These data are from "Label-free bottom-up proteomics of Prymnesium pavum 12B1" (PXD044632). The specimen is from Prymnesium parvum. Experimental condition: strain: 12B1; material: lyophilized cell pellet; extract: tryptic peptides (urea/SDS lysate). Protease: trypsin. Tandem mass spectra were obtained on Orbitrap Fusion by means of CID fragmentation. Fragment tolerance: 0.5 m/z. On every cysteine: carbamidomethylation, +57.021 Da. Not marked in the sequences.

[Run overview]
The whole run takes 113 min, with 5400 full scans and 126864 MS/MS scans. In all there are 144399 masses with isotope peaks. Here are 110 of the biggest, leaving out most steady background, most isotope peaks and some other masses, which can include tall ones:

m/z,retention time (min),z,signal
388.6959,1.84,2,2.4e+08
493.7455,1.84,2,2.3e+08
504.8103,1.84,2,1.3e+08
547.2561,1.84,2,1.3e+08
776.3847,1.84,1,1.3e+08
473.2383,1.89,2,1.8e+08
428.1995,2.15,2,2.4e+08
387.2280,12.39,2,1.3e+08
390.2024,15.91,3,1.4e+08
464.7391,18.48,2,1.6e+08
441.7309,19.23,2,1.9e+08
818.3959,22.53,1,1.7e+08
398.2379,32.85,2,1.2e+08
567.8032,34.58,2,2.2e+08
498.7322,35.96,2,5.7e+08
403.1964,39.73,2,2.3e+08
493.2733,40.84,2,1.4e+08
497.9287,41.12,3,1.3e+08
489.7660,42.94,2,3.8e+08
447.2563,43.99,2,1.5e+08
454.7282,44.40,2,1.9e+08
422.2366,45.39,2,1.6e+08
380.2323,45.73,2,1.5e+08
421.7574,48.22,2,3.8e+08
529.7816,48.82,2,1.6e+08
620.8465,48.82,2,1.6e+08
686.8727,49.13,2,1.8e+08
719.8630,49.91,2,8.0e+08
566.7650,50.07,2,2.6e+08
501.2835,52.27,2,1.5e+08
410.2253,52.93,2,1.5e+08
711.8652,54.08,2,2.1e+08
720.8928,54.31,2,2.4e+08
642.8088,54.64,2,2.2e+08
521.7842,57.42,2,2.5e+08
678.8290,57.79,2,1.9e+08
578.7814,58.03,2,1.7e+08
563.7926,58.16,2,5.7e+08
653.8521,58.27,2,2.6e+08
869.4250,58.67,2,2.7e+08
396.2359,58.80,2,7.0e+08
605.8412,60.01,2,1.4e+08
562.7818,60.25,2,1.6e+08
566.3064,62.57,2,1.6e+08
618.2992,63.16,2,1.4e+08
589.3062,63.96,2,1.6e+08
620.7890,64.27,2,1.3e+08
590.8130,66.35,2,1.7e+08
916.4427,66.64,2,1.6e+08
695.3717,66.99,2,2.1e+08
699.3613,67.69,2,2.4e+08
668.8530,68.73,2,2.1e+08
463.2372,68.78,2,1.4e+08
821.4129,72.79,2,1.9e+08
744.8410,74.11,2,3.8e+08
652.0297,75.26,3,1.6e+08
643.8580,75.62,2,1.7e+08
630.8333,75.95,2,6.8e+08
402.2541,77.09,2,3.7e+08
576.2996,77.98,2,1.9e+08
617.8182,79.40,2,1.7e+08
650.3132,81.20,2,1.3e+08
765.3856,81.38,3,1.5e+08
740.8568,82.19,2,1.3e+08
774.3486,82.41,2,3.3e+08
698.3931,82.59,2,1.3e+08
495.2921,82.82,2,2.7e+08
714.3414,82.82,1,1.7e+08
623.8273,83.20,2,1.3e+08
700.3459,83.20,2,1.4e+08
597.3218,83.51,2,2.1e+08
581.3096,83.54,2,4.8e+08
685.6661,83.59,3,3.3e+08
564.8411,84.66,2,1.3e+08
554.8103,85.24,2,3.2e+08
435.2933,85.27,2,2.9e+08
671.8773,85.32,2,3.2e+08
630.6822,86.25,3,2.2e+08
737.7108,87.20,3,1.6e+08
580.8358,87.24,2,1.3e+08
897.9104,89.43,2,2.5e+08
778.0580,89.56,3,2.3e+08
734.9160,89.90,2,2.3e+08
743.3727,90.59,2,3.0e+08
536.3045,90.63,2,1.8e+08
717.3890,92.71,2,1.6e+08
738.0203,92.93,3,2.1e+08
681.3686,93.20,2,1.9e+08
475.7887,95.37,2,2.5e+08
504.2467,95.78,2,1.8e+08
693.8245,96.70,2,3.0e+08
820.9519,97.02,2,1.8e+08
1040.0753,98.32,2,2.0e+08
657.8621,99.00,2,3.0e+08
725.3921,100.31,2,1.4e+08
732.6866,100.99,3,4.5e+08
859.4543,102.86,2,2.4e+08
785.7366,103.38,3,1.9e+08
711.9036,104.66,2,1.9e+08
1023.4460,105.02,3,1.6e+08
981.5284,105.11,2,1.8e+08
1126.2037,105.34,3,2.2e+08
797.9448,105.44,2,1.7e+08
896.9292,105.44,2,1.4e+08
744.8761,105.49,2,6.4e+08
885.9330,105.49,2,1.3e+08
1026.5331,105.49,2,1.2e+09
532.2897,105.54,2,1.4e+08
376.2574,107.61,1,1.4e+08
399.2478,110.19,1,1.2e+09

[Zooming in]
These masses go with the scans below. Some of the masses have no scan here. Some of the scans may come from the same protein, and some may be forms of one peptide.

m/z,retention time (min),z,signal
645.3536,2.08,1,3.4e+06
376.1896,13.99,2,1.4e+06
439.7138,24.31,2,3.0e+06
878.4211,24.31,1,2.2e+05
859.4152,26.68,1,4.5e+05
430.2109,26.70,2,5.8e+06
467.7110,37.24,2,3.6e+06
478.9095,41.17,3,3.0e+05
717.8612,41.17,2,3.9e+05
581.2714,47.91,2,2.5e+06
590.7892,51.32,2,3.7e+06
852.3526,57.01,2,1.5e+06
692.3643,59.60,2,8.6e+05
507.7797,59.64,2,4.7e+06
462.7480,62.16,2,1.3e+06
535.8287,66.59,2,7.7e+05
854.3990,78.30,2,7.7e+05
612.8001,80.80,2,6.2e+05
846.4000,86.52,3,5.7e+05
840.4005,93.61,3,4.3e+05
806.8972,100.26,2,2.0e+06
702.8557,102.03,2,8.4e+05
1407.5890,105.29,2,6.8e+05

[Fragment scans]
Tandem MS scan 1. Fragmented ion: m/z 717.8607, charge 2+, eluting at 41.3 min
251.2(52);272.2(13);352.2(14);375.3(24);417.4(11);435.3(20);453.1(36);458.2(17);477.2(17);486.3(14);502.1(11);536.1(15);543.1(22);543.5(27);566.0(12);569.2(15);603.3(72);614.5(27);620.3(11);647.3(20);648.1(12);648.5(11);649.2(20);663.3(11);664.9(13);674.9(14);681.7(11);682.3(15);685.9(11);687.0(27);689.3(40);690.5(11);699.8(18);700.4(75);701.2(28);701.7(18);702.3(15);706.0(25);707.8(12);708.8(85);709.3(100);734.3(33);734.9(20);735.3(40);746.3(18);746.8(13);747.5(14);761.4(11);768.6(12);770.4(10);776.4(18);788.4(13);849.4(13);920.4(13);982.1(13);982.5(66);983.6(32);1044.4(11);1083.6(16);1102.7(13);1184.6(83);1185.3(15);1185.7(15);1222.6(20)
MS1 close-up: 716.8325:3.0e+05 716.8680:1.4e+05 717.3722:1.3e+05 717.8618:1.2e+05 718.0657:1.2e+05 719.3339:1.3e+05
Peak assignments: 477.2: y4 | 689.3: y6 | 788.4: y7 | 982.5: y9 | 1083.6: y10 | 1184.6: y11 | 251.2: b2 | 352.2: b3 | 453.1: b4 | 647.3: b6 | 746.3: b7 | 435.3: b4-H2O | 709.3: precursor-H2O++ | 690.5: y6 isotope | 983.6: y9 isotope
Suggested sequence: HLTTPPVPDTNDK - 99%
Source protein: Calnexin (AB1Y20_007633, A0AB34IVY3)

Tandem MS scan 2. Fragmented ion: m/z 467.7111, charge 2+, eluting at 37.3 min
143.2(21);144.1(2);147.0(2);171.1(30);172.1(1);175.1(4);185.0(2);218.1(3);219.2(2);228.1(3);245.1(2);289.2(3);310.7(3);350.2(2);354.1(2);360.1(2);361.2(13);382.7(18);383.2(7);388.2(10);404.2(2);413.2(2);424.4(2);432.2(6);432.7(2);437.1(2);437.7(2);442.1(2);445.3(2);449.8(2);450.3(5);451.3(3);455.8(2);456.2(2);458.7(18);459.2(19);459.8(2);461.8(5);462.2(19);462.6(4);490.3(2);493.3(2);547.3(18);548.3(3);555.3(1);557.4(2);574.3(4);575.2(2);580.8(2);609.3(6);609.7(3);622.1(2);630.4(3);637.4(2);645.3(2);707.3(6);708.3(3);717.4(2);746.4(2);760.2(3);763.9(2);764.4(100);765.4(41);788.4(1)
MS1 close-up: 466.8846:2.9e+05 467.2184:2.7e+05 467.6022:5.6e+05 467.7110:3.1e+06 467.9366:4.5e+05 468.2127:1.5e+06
Peak assignments: 175.1: y1 | 361.2: y2 | 490.3: y3 | 547.3: y4 | 707.3: y5 | 354.1: y5++ | 764.4: y6 | 382.7: y6++ | 432.2: y7++ | 171.1: b2 | 228.1: b3 | 388.2: b4 | 574.3: b6 | 760.2: b7 | 746.4: y6-H2O | 143.2: a2 | 458.7: precursor-H2O++ | 548.3: y4 isotope | 575.2: b6 isotope | 708.3: y5 isotope | 765.4: y6 isotope
Suggested sequence: AVGCGEWR - 99%
Source protein: Calnexin (AB1Y20_007633, A0AB34IVY3)

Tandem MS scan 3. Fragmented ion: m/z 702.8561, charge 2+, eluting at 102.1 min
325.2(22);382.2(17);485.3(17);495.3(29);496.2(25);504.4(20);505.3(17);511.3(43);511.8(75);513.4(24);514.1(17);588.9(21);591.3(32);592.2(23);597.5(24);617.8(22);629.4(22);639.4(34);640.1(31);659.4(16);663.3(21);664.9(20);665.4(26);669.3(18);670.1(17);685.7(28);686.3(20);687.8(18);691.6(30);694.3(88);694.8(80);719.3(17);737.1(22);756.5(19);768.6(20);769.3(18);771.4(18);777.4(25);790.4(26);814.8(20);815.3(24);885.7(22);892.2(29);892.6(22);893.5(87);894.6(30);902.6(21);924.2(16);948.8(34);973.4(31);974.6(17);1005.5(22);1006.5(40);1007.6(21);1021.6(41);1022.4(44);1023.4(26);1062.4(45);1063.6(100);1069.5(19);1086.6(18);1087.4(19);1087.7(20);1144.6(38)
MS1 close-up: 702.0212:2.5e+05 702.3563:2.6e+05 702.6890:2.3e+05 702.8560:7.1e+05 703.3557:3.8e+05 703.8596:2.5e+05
Peak assignments: 504.4: y4 | 591.3: y5 | 777.4: y6 | 892.2: y7 | 1005.5: y8 | 1062.4: y9 | 513.4: b6 | 325.2: b4-H2O | 382.2: b5-H2O | 495.3: b6-H2O
Suggested sequence: GATLGIDWSELSR - 99%
Source protein: C2 domain-containing protein (AB1Y20_000286, A0AB34K7P3)

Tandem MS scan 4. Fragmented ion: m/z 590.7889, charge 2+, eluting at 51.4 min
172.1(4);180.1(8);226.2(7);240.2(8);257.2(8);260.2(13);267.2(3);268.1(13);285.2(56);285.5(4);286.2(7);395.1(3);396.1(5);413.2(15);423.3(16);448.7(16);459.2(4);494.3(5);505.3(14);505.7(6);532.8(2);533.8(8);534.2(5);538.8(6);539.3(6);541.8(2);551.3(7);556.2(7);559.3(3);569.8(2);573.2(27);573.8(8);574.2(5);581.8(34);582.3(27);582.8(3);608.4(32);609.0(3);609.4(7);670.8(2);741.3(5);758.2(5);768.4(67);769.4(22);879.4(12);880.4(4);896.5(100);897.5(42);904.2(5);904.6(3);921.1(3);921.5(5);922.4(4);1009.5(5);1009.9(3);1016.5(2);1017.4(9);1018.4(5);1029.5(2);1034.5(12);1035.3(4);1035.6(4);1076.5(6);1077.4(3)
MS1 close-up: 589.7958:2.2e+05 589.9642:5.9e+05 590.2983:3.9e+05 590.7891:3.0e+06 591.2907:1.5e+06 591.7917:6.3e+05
Peak assignments: 260.2: y2 | 423.3: y3 | 494.3: y4 | 551.3: y5 | 608.4: y6 | 768.4: y7 | 896.5: y8 | 448.7: y8++ | 1009.5: y9 | 505.3: y9++ | 533.8: y10++ | 172.1: b2 | 285.2: b3 | 413.2: b4 | 573.2: b5 | 758.2: b8 | 921.5: b9 | 1034.5: b10 | 879.4: y8-NH3 | 267.2: b3-H2O | 268.1: b3-NH3 | 396.1: b4-NH3 | 556.2: b5-NH3 | 741.3: b8-NH3 | 1016.5: b10-H2O | 1017.4: b10-NH3 | 257.2: a3 | 581.8: precursor-H2O++ | 769.4: y7 isotope | 880.4: y8-NH3 isotope | 897.5: y8 isotope | 922.4: b9 isotope | 1018.4: b10-NH3 isotope | 1035.3: b10 isotope
Suggested sequence: NGLQCGGAYLK - 99%
Source protein: Calnexin (AB1Y20_007633, A0AB34IVY3)

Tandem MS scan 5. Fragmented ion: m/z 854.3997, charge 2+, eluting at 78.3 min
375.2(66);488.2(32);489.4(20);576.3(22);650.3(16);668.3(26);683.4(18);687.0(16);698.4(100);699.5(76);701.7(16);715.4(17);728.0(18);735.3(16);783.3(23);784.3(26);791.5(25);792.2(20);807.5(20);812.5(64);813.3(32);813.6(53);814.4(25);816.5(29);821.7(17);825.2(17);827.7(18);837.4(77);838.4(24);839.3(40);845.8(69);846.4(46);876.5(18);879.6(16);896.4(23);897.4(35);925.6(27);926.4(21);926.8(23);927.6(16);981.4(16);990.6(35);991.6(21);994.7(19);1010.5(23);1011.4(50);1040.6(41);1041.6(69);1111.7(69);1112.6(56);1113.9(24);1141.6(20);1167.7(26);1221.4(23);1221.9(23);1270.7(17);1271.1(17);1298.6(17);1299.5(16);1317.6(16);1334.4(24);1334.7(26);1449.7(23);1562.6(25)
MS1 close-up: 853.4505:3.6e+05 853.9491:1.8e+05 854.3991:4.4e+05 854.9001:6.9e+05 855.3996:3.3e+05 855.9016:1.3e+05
Peak assignments: 488.2: y5 | 698.4: y7 | 812.5: y8 | 925.6: y9 | 1040.6: y10 | 1111.7: y11 | 715.4: y14++ | 668.3: b6 | 783.3: b7 | 896.4: b8 | 1010.5: b9 | 1334.7: b13 | 650.3: b6-H2O | 1317.6: b13-NH3 | 845.8: precursor-H2O++ | 1112.6: y11 isotope
Suggested sequence: YDCSAADINPIGGINK - 99%
Source protein: Glutamine-dependent NAD(+) synthetase (AB1Y20_022851, A0AB34JEL2)

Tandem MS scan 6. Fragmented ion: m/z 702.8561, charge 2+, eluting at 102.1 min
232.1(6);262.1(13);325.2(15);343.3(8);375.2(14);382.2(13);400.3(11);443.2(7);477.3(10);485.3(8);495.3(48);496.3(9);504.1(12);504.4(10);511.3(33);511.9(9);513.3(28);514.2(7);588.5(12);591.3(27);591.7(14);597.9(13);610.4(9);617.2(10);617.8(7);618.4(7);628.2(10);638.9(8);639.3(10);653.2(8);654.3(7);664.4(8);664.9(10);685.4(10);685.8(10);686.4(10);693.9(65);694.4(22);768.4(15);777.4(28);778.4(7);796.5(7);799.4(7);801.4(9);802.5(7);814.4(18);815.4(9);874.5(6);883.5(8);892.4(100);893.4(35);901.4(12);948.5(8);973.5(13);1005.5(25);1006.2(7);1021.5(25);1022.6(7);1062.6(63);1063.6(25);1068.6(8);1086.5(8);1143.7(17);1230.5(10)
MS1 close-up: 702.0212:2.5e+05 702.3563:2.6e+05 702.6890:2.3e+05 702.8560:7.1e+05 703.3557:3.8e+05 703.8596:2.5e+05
Same precursor as scan 3 and at about the same time. The peaks in common include scan 3's b6, y5, y6, y7, y8 and y9.
Peak assignments: 262.1: y2 | 375.2: y3 | 591.3: y5 | 777.4: y6 | 892.4: y7 | 1005.5: y8 | 1062.6: y9 | 588.5: y10++ | 638.9: y11++ | 343.3: b4 | 400.3: b5 | 513.3: b6 | 628.2: b7 | 814.4: b8 | 901.4: b9 | 1143.7: b11 | 1230.5: b12 | 874.5: y7-H2O | 325.2: b4-H2O | 382.2: b5-H2O | 495.3: b6-H2O | 610.4: b7-H2O | 796.5: b8-H2O | 883.5: b9-H2O | 693.9: precursor-H2O++ | 496.3: b6-H2O isotope | 514.2: b6 isotope | 778.4: y6 isotope | 815.4: b8 isotope | 893.4: y7 isotope | 1063.6: y9 isotope
Suggested sequence: GATLGIDWSELSR - 99%
Source protein: C2 domain-containing protein (AB1Y20_000286, A0AB34K7P3)

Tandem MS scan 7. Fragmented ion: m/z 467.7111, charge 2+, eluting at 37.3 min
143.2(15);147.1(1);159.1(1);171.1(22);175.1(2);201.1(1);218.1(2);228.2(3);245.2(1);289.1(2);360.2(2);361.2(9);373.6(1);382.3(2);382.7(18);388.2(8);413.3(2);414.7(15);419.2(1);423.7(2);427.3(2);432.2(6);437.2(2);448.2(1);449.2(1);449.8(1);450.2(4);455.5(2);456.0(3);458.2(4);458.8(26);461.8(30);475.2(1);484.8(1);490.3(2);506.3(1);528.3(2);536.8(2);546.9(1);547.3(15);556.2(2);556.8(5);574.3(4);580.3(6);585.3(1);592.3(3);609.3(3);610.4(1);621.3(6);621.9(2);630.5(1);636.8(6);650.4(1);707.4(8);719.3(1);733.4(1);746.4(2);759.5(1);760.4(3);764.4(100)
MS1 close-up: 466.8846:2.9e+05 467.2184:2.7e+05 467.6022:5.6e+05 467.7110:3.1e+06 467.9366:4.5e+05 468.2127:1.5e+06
The same precursor as scan 2 and at about the same time. The peaks in common include that scan's b7, y1, y2, y4, y5, y6, y6++ and y7++.
Peak assignments: 175.1: y1 | 361.2: y2 | 547.3: y4 | 707.4: y5 | 764.4: y6 | 382.7: y6++ | 432.2: y7++ | 171.1: b2 | 228.2: b3 | 388.2: b4 | 574.3: b6 | 760.4: b7 | 143.2: a2 | 360.2: a4 | 458.8: precursor-H2O++
Suggested sequence: AVGCGEWR - 99%
Source protein: Calnexin (AB1Y20_007633, A0AB34IVY3)

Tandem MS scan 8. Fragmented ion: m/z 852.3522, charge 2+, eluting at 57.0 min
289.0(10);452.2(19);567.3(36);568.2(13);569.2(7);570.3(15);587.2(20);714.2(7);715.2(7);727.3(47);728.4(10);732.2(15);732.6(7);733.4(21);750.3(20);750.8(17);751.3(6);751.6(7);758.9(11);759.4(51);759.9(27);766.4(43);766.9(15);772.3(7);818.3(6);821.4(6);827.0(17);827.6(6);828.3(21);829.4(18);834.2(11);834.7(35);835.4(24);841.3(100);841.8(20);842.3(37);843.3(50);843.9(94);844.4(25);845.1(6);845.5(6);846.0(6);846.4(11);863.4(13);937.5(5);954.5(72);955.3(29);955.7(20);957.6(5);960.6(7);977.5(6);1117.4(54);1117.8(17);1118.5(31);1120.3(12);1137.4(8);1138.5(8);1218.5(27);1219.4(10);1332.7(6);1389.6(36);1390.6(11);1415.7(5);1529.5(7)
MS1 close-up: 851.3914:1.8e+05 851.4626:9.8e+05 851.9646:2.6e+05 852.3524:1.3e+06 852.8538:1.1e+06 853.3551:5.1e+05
Peak assignments: 289.0: y2 | 452.2: y3 | 567.3: y4 | 727.3: y5 | 841.3: y6 | 954.5: y7 | 1117.4: y8 | 1218.5: y9 | 1332.7: y10 | 1389.6: y11 | 759.4: y12++ | 587.2: b6 | 750.3: b7 | 863.4: b8 | 977.5: b9 | 1137.4: b10 | 1415.7: b12 | 1529.5: b13 | 937.5: y7-NH3 | 570.3: b6-NH3 | 732.2: b7-H2O | 846.4: b8-NH3 | 1120.3: b10-NH3 | 835.4: a8 | 843.3: precursor-H2O++ | 568.2: y4 isotope | 728.4: y5 isotope | 955.3: y7 isotope | 1219.4: y9 isotope | 1390.6: y11 isotope
Suggested sequence: DAQGNTYLNCDYNR - 99%
Source protein: F-actin-capping protein subunit beta (AB1Y20_017676, A0AB34JP52)

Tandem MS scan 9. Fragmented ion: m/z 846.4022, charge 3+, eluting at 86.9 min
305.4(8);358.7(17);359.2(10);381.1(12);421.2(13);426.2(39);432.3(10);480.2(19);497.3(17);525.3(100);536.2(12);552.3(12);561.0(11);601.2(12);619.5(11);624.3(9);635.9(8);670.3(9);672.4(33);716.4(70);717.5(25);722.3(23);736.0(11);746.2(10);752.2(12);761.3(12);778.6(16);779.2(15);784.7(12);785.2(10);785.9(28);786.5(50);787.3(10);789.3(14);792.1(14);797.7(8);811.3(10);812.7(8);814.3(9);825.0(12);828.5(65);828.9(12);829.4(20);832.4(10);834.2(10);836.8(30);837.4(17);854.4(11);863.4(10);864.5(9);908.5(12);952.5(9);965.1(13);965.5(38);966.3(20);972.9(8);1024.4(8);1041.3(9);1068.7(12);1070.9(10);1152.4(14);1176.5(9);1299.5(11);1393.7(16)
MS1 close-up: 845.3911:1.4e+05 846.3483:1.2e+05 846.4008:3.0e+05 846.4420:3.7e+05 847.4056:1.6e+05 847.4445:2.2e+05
Peak assignments: 619.5: y5 | 716.4: y6 | 358.7: y6++ | 863.4: y7 | 432.3: y7++ | 785.9: y14++ | 1176.5: y20++ | 965.5: b8 | 836.8: b15++ | 670.3: b6-NH3 | 832.4: b7-H2O | 778.6: b14-H2O++ or y20-H2O+++ | 717.5: y6 isotope | 966.3: b8 isotope
Suggested sequence: SPWTNTYDPPIEDGVM[Oxidation]PPPHLR picked at isotope +2 - 55%
Source protein: F-actin-capping protein subunit beta (AB1Y20_017676, A0AB34JP52), if the peptide is right

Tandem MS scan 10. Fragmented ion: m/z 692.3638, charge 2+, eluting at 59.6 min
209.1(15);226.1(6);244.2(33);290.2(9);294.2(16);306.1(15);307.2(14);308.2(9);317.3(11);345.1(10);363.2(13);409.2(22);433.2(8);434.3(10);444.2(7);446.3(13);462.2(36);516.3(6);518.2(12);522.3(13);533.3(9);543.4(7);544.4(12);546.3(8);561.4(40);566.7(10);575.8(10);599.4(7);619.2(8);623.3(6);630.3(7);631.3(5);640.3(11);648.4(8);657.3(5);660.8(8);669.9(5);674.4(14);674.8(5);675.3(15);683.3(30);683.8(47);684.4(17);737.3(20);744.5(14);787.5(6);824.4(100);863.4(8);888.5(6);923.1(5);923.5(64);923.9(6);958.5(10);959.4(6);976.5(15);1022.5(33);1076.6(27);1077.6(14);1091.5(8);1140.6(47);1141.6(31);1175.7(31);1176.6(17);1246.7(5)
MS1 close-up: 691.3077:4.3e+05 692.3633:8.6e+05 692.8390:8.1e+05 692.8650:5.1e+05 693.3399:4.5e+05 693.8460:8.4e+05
Peak assignments: 244.2: y2 | 543.4: y5 | 640.3: y6 | 787.5: y7 | 888.5: y8 | 1076.6: y10 | 1175.7: y11 | 1246.7: y12 | 209.1: b2 | 308.2: b3 | 744.5: b7 | 1140.6: b11 | 226.1: y2-H2O | 623.3: y6-NH3 | 290.2: b3-H2O | 683.3: precursor-H2O++ | 1077.6: y10 isotope | 1141.6: b11 isotope | 1176.6: y11 isotope
Suggested sequence: HAVSTTFPALDPK - 99%
Source protein: Calnexin (AB1Y20_007633, A0AB34IVY3)

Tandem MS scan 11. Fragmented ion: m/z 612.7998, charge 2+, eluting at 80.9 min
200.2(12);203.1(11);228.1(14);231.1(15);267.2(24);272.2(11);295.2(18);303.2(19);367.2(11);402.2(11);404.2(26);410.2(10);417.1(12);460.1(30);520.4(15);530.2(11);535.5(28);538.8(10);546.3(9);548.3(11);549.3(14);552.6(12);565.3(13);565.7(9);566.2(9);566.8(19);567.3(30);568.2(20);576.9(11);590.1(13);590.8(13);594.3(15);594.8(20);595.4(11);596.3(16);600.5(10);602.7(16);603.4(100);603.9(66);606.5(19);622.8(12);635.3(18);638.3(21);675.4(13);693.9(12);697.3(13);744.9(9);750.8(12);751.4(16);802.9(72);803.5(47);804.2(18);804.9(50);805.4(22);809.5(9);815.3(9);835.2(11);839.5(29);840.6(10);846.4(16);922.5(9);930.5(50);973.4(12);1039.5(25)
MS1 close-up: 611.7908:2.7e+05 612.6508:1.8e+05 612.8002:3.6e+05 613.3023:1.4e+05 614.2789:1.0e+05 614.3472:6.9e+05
Peak assignments: 303.2: y3 | 402.2: y4 | 815.3: y8 | 930.5: y9 | 295.2: b2 | 410.2: b3 | 596.3: b5 | 922.5: b8 | 228.1: y2-H2O | 805.4: b7-H2O | 267.2: a2 | 603.4: precursor-H2O++
Suggested sequence: FFDGENLVGAR - 98%
Source protein: Glycoside hydrolase family 5 domain-containing protein (AB1Y20_017539, A0AB34JKU0)

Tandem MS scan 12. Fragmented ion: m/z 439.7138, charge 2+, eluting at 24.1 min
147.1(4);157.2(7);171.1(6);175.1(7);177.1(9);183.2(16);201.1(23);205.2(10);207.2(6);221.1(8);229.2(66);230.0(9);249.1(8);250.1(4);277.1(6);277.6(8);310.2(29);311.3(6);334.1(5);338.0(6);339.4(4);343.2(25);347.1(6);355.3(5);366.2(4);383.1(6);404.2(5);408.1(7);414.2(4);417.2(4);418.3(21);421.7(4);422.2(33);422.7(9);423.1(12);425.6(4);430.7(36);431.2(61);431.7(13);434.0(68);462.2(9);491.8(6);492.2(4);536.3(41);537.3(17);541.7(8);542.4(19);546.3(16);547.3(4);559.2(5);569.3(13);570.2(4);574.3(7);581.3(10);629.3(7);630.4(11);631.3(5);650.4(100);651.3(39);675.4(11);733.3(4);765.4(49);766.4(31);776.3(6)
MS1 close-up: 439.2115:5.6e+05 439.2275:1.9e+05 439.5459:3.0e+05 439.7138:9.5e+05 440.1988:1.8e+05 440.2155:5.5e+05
Peak assignments: 147.1: y1 | 310.2: y2 | 536.3: y4 | 650.4: y5 | 765.4: y6 | 229.2: b2 | 343.2: b3 | 569.3: b5 | 201.1: a2 | 422.2: y3-NH3 or b4-H2O | 430.7: precursor-H2O++ | 537.3: y4 isotope | 570.2: b5 isotope | 651.3: y5 isotope | 766.4: y6 isotope
Suggested sequence: IDNPEYK - 95%
Source protein: Calnexin (AB1Y20_007633, A0AB34IVY3)

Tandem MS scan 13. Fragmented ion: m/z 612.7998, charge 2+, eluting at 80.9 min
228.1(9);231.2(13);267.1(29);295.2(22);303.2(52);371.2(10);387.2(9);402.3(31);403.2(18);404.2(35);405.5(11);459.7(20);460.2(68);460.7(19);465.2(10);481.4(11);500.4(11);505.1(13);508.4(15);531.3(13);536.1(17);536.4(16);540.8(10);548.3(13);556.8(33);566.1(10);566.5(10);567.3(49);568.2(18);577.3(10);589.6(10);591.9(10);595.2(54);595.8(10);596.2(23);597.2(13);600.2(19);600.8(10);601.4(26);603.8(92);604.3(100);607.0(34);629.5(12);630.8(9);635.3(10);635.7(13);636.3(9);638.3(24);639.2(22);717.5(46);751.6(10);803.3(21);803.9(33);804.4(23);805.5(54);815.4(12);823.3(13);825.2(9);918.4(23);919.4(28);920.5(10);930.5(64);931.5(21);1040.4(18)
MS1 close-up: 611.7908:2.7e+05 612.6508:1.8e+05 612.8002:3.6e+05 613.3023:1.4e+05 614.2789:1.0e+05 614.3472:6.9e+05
The same precursor as scan 11 and at about the same time. Recurring here: scan 11's b2, y3, y4, y8 and y9.
Peak assignments: 303.2: y3 | 402.3: y4 | 629.5: y6 | 815.4: y8 | 930.5: y9 | 295.2: b2 | 823.3: b7 | 228.1: y2-H2O | 267.1: a2 | 603.8: precursor-H2O++ | 931.5: y9 isotope
Suggested sequence: FFDGENLVGAR - 98%
Source protein: Glycoside hydrolase family 5 domain-containing protein (AB1Y20_017539, A0AB34JKU0)

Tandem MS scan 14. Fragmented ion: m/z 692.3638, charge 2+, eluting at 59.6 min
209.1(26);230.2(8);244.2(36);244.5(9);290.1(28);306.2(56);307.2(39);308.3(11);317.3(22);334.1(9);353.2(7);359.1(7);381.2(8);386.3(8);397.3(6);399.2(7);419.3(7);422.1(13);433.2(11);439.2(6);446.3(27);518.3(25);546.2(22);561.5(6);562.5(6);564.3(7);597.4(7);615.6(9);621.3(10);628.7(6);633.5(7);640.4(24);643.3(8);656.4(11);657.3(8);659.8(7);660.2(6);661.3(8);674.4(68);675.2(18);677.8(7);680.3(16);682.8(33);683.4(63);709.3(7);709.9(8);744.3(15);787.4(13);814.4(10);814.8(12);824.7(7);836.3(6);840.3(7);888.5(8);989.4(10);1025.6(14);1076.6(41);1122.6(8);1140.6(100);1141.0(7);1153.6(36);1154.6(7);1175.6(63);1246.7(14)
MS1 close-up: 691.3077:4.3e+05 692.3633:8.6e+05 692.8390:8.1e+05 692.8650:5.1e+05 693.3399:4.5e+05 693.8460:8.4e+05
Same precursor as scan 10 and at about the same time. The peaks in common include scan 10's b11, y2, y6, y7, y8, y10, y11 and y12.
Peak assignments: 244.2: y2 | 359.1: y3 | 640.4: y6 | 787.4: y7 | 888.5: y8 | 989.4: y9 | 1076.6: y10 | 1175.6: y11 | 1246.7: y12 | 209.1: b2 | 597.4: b6 | 744.3: b7 | 1025.6: b10 | 1140.6: b11 | 290.1: b3-H2O | 1122.6: b11-H2O | 683.4: precursor-H2O++
Suggested sequence: HAVSTTFPALDPK - 99%
Source protein: Calnexin (AB1Y20_007633, A0AB34IVY3)

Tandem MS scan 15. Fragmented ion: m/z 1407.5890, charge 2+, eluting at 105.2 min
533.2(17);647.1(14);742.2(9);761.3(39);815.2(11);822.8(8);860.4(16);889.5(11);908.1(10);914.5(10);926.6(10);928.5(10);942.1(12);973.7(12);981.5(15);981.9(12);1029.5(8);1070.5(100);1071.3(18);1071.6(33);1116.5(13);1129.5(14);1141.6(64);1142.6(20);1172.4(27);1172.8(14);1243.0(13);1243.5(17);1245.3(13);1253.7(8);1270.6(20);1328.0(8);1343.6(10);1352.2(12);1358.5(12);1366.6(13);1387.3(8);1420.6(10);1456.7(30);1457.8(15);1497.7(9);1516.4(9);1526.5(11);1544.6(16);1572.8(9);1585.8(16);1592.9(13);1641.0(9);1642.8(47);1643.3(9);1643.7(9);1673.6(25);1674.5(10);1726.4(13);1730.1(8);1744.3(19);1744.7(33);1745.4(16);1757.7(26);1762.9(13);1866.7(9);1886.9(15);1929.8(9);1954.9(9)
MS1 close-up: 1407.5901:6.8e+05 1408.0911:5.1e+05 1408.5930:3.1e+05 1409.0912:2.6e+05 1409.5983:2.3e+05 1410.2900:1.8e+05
Peak assignments: 533.2: y4 | 761.3: y6 | 860.4: y7 | 1070.5: y9 | 1141.6: y10 | 1270.6: y11 | 1456.7: y12 | 1585.8: y13 | 1642.8: y14 | 1757.7: y15 | 1886.9: y16 | 1245.3: y21++ | 742.2: b6 | 928.5: b8 | 1172.4: b10 | 1358.5: b12 | 1544.6: b13 | 1673.6: b14 | 1744.7: b15 | 1954.9: b17 | 1253.7: y11-NH3 | 1526.5: b13-H2O | 1029.5: a9 | 1142.6: y10 isotope | 1457.8: y12 isotope | 1674.5: b14 isotope
Suggested sequence: IPDDWDADEDGEWEAPLVNNPECK - 99%
Source protein: Calnexin (AB1Y20_007633, A0AB34IVY3)

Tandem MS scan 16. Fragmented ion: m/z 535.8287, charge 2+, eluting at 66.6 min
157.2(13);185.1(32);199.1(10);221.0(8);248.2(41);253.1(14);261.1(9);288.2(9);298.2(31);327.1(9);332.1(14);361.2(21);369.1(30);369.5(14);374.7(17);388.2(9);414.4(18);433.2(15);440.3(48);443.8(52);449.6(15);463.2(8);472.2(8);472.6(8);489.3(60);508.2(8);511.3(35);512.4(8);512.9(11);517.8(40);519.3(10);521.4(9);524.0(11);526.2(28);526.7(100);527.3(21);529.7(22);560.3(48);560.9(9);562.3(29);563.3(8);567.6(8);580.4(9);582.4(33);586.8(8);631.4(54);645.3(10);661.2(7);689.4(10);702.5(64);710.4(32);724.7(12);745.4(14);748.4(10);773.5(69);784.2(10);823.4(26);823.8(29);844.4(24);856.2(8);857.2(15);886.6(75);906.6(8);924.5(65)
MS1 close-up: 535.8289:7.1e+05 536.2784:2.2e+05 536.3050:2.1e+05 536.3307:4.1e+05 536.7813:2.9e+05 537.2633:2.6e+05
Peak assignments: 248.2: y2 | 361.2: y3 | 489.3: y4 | 560.3: y5 | 631.4: y6 | 702.5: y7 | 773.5: y8 | 886.6: y9 | 443.8: y9++ | 185.1: b2 | 298.2: b3 | 369.1: b4 | 440.3: b5 | 511.3: b6 | 582.4: b7 | 710.4: b8 | 823.4: b9 | 924.5: b10 | 472.2: y4-NH3 | 906.6: b10-H2O | 157.2: a2 | 526.7: precursor-H2O++ | 512.4: b6 isotope
Suggested sequence: AIIAAAAQLTK - 99%
Source protein: C2 domain-containing protein (AB1Y20_000286, A0AB34K7P3)

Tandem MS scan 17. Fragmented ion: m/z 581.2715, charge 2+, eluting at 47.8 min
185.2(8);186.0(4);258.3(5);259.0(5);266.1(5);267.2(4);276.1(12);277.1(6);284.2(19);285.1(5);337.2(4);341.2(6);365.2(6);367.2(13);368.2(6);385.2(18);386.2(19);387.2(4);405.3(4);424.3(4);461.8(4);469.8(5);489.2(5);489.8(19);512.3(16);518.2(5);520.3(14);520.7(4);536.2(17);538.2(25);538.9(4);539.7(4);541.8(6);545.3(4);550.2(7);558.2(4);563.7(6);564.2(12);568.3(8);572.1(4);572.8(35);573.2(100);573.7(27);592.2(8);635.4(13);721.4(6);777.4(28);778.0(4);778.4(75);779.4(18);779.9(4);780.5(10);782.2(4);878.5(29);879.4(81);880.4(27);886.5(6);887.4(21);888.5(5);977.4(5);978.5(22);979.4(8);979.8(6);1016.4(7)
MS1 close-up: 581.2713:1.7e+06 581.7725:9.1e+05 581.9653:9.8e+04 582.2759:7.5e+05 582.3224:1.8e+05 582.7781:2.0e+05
Peak assignments: 276.1: y2 | 405.3: y3 | 777.4: y6 | 878.5: y7 | 977.4: y8 | 489.2: y8++ | 185.2: b2 | 284.2: b3 | 385.2: b4 | 886.5: b8 | 259.0: y2-NH3 | 266.1: b3-H2O | 367.2: b4-H2O | 424.3: b5-H2O
Suggested sequence: SPVTGEWEEK - 99%
Source protein: Calnexin (AB1Y20_007633, A0AB34IVY3)

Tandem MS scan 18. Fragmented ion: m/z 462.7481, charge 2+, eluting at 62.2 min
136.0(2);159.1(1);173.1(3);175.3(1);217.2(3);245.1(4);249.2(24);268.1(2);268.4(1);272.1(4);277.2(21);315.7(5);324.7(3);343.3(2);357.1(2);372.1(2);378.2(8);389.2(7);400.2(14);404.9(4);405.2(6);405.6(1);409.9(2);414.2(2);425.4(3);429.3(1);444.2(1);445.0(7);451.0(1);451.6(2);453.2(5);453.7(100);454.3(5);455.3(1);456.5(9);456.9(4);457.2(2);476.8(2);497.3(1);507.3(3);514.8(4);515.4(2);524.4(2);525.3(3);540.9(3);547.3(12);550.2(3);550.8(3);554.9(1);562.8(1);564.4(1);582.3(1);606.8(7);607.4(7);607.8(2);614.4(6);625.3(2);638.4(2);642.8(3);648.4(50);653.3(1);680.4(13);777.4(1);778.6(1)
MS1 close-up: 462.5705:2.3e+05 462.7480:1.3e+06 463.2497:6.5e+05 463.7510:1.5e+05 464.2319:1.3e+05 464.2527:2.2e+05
Peak assignments: 272.1: y2 | 400.2: y4 | 547.3: y5 | 648.4: y6 | 324.7: y6++ | 277.2: b2 | 378.2: b3 | 525.3: b4 | 507.3: b4-H2O | 249.2: a2 | 453.7: precursor-H2O++
Suggested sequence: LYTFGAPR - 99%
Source protein: C2 domain-containing protein (AB1Y20_000286, A0AB34K7P3)

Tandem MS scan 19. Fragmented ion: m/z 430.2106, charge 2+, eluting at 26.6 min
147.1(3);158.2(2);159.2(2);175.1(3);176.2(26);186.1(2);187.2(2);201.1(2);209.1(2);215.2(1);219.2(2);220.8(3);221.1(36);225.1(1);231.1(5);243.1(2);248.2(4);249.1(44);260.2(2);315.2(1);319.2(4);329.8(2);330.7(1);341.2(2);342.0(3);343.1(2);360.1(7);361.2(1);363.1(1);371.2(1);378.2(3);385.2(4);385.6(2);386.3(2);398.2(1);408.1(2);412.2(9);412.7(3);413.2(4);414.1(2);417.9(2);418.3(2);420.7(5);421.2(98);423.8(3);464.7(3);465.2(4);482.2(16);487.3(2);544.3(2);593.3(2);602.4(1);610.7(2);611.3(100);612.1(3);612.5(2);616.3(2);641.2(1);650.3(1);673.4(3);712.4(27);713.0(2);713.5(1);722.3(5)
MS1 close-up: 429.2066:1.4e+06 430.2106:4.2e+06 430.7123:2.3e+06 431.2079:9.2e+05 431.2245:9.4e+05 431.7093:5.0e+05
Peak assignments: 147.1: y1 | 248.2: y2 | 319.2: y3 | 482.2: y4 | 611.3: y5 | 712.4: y6 | 249.1: b2 | 378.2: b3 | 465.2: y4-NH3 | 593.3: y5-H2O | 360.1: b3-H2O | 221.1: a2 | 421.2: precursor-H2O++ | 361.2: b3-H2O isotope | 612.1: y5 isotope
Suggested sequence: FTEYATK - 99%
Source protein: Calnexin (AB1Y20_007633, A0AB34IVY3)

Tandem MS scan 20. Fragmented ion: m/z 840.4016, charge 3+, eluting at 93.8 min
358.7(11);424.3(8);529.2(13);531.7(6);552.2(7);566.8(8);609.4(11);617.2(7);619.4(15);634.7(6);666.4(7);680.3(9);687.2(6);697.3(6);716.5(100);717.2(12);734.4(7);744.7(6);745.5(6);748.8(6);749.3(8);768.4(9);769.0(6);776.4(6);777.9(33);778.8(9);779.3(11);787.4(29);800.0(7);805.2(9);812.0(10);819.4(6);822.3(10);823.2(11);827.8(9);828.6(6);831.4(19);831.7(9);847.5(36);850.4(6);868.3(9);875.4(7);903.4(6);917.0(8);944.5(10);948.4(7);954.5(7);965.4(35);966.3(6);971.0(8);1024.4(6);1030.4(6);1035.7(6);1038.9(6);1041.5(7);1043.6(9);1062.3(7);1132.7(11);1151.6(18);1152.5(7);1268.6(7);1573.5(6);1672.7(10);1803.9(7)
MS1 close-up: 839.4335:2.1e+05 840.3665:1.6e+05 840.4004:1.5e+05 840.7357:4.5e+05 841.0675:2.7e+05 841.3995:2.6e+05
Peak assignments: 619.4: y5 | 716.5: y6 | 358.7: y6++ | 847.5: y7 | 424.3: y7++ | 777.9: y14++ | 917.0: y16++ | 1024.4: y18++ | 717.2: y19+++ | 779.3: y20+++ | 687.2: b6 | 850.4: b7 | 965.4: b8 | 1062.3: b9 | 787.4: b14++ | 1672.7: b15 | 1803.9: b16 | 769.0: y14-H2O++ | 948.4: b8-NH3 | 827.8: b15-H2O++ | 1038.9: b19-H2O++ | 822.3: a7 | 966.3: b8 isotope
Suggested sequence: SPWTNTYDPPIEDGVMPPPHLR - 90%
Source protein: F-actin-capping protein subunit beta (AB1Y20_017676, A0AB34JP52)

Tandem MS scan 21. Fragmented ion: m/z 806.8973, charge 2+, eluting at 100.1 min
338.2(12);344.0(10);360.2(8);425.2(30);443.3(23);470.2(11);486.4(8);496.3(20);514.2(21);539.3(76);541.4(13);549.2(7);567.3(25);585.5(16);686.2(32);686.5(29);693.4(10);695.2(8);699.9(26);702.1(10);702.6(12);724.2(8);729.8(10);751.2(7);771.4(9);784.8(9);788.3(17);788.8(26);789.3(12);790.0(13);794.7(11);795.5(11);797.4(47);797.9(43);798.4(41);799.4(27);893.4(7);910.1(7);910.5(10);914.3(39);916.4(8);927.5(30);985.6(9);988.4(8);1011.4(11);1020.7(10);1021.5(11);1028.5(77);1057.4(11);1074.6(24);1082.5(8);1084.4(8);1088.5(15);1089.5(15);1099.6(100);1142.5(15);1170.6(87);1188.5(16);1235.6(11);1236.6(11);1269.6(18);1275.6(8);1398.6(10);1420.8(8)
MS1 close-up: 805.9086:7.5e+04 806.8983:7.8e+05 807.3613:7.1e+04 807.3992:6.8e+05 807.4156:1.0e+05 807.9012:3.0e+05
Peak assignments: 338.2: y2 | 539.3: y4 | 686.2: y5 | 914.3: y7 | 1028.5: y8 | 1099.6: y9 | 1170.6: y10 | 1269.6: y11 | 1398.6: y12 | 699.9: y12++ | 344.0: b3 | 443.3: b4 | 514.2: b5 | 585.5: b6 | 927.5: b9 | 1074.6: b10 | 1188.5: b11 | 1275.6: b12 | 1011.4: y8-NH3 | 1082.5: y9-NH3 | 496.3: b5-H2O | 567.3: b6-H2O | 910.5: b9-NH3 | 1057.4: b10-NH3 | 1420.8: b13-H2O | 486.4: a5 | 425.2: y3 or b4-H2O | 797.9: precursor-H2O++
Suggested sequence: TLEVAANDLFNSYR - 99%
Source protein: F-actin-capping protein subunit beta (AB1Y20_017676, A0AB34JP52)

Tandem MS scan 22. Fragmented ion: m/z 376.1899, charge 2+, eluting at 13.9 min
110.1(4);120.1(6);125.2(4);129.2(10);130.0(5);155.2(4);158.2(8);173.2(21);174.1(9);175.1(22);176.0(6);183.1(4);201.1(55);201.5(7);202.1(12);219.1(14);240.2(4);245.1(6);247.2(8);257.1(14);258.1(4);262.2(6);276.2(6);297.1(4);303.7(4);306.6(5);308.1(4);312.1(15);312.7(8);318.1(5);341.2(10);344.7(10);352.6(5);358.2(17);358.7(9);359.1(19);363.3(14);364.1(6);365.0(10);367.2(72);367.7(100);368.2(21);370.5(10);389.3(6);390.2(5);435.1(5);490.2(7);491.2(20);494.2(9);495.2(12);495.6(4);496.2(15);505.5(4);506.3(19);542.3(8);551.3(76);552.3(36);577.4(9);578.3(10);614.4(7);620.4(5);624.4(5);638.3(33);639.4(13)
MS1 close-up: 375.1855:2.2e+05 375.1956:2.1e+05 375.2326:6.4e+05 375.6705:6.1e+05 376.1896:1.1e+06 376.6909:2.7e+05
Peak assignments: 175.1: y1 | 276.2: y2 | 494.2: y4 | 551.3: y5 | 638.3: y6 | 201.1: b2 | 577.4: b6 | 620.4: y6-H2O | 183.1: b2-H2O | 240.2: b3-H2O | 173.2: a2 | 367.2: precursor-H2O++ | 552.3: y5 isotope | 639.4: y6 isotope
Suggested sequence: LSGSMTR - 99%
Source protein: F-actin-capping protein subunit beta (AB1Y20_017676, A0AB34JP52)

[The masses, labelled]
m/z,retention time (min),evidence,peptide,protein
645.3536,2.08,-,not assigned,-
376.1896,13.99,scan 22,LSGSMTR,F-actin-capping protein subunit beta (A0AB34JP52)
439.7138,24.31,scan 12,IDNPEYK,Calnexin (A0AB34IVY3)
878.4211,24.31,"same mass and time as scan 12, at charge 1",IDNPEYK,Calnexin (A0AB34IVY3)
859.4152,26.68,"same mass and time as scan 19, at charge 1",FTEYATK,Calnexin (A0AB34IVY3)
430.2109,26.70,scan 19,FTEYATK,Calnexin (A0AB34IVY3)
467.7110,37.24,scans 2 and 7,AVGCGEWR,Calnexin (A0AB34IVY3)
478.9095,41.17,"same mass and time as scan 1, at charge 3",HLTTPPVPDTNDK,Calnexin (A0AB34IVY3)
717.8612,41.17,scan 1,HLTTPPVPDTNDK,Calnexin (A0AB34IVY3)
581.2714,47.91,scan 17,SPVTGEWEEK,Calnexin (A0AB34IVY3)
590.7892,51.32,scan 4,NGLQCGGAYLK,Calnexin (A0AB34IVY3)
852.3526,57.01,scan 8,DAQGNTYLNCDYNR,F-actin-capping protein subunit beta (A0AB34JP52)
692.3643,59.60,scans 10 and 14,HAVSTTFPALDPK,Calnexin (A0AB34IVY3)
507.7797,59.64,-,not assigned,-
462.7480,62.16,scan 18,LYTFGAPR,C2 domain-containing protein (A0AB34K7P3)
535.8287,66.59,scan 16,AIIAAAAQLTK,C2 domain-containing protein (A0AB34K7P3)
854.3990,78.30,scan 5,YDCSAADINPIGGINK,Glutamine-dependent NAD(+) synthetase (A0AB34JEL2)
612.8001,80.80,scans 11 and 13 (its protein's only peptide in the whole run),FFDGENLVGAR,Glycoside hydrolase family 5 domain-containing protein (A0AB34JKU0) (rests on one peptide)
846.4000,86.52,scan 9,SPWTNTYDPPIEDGVM[Oxidation]PPPHLR picked at isotope +2 (uncertain),"F-actin-capping protein subunit beta (A0AB34JP52), if the peptide is right"
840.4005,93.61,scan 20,SPWTNTYDPPIEDGVMPPPHLR,F-actin-capping protein subunit beta (A0AB34JP52)
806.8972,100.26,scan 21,TLEVAANDLFNSYR,F-actin-capping protein subunit beta (A0AB34JP52)
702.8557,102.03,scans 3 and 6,GATLGIDWSELSR,C2 domain-containing protein (A0AB34K7P3)
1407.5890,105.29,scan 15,IPDDWDADEDGEWEAPLVNNPECK,Calnexin (A0AB34IVY3)

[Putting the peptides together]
- Scans 1, 2, 4, 7, 10, 12, 14, 15, 17 and 19: 8 peptides of Calnexin (AB1Y20_007633, A0AB34IVY3). These scans cover residues 99-111, 125-135, 177-199, 306-337, 355-361 and 447-453 of its 554 residues.
- Scans 3, 6, 16 and 18: 3 peptides of C2 domain-containing protein (AB1Y20_000286, A0AB34K7P3). These scans cover residues 347-359, 543-550 and 671-681 of its 774 residues.
- Scans 8, 20, 21 and 22: 4 peptides of F-actin-capping protein subunit beta (AB1Y20_017676, A0AB34JP52). These scans cover residues 54-67, 74-109 and 198-204 of its 277 residues. Scan 9 may belong here too.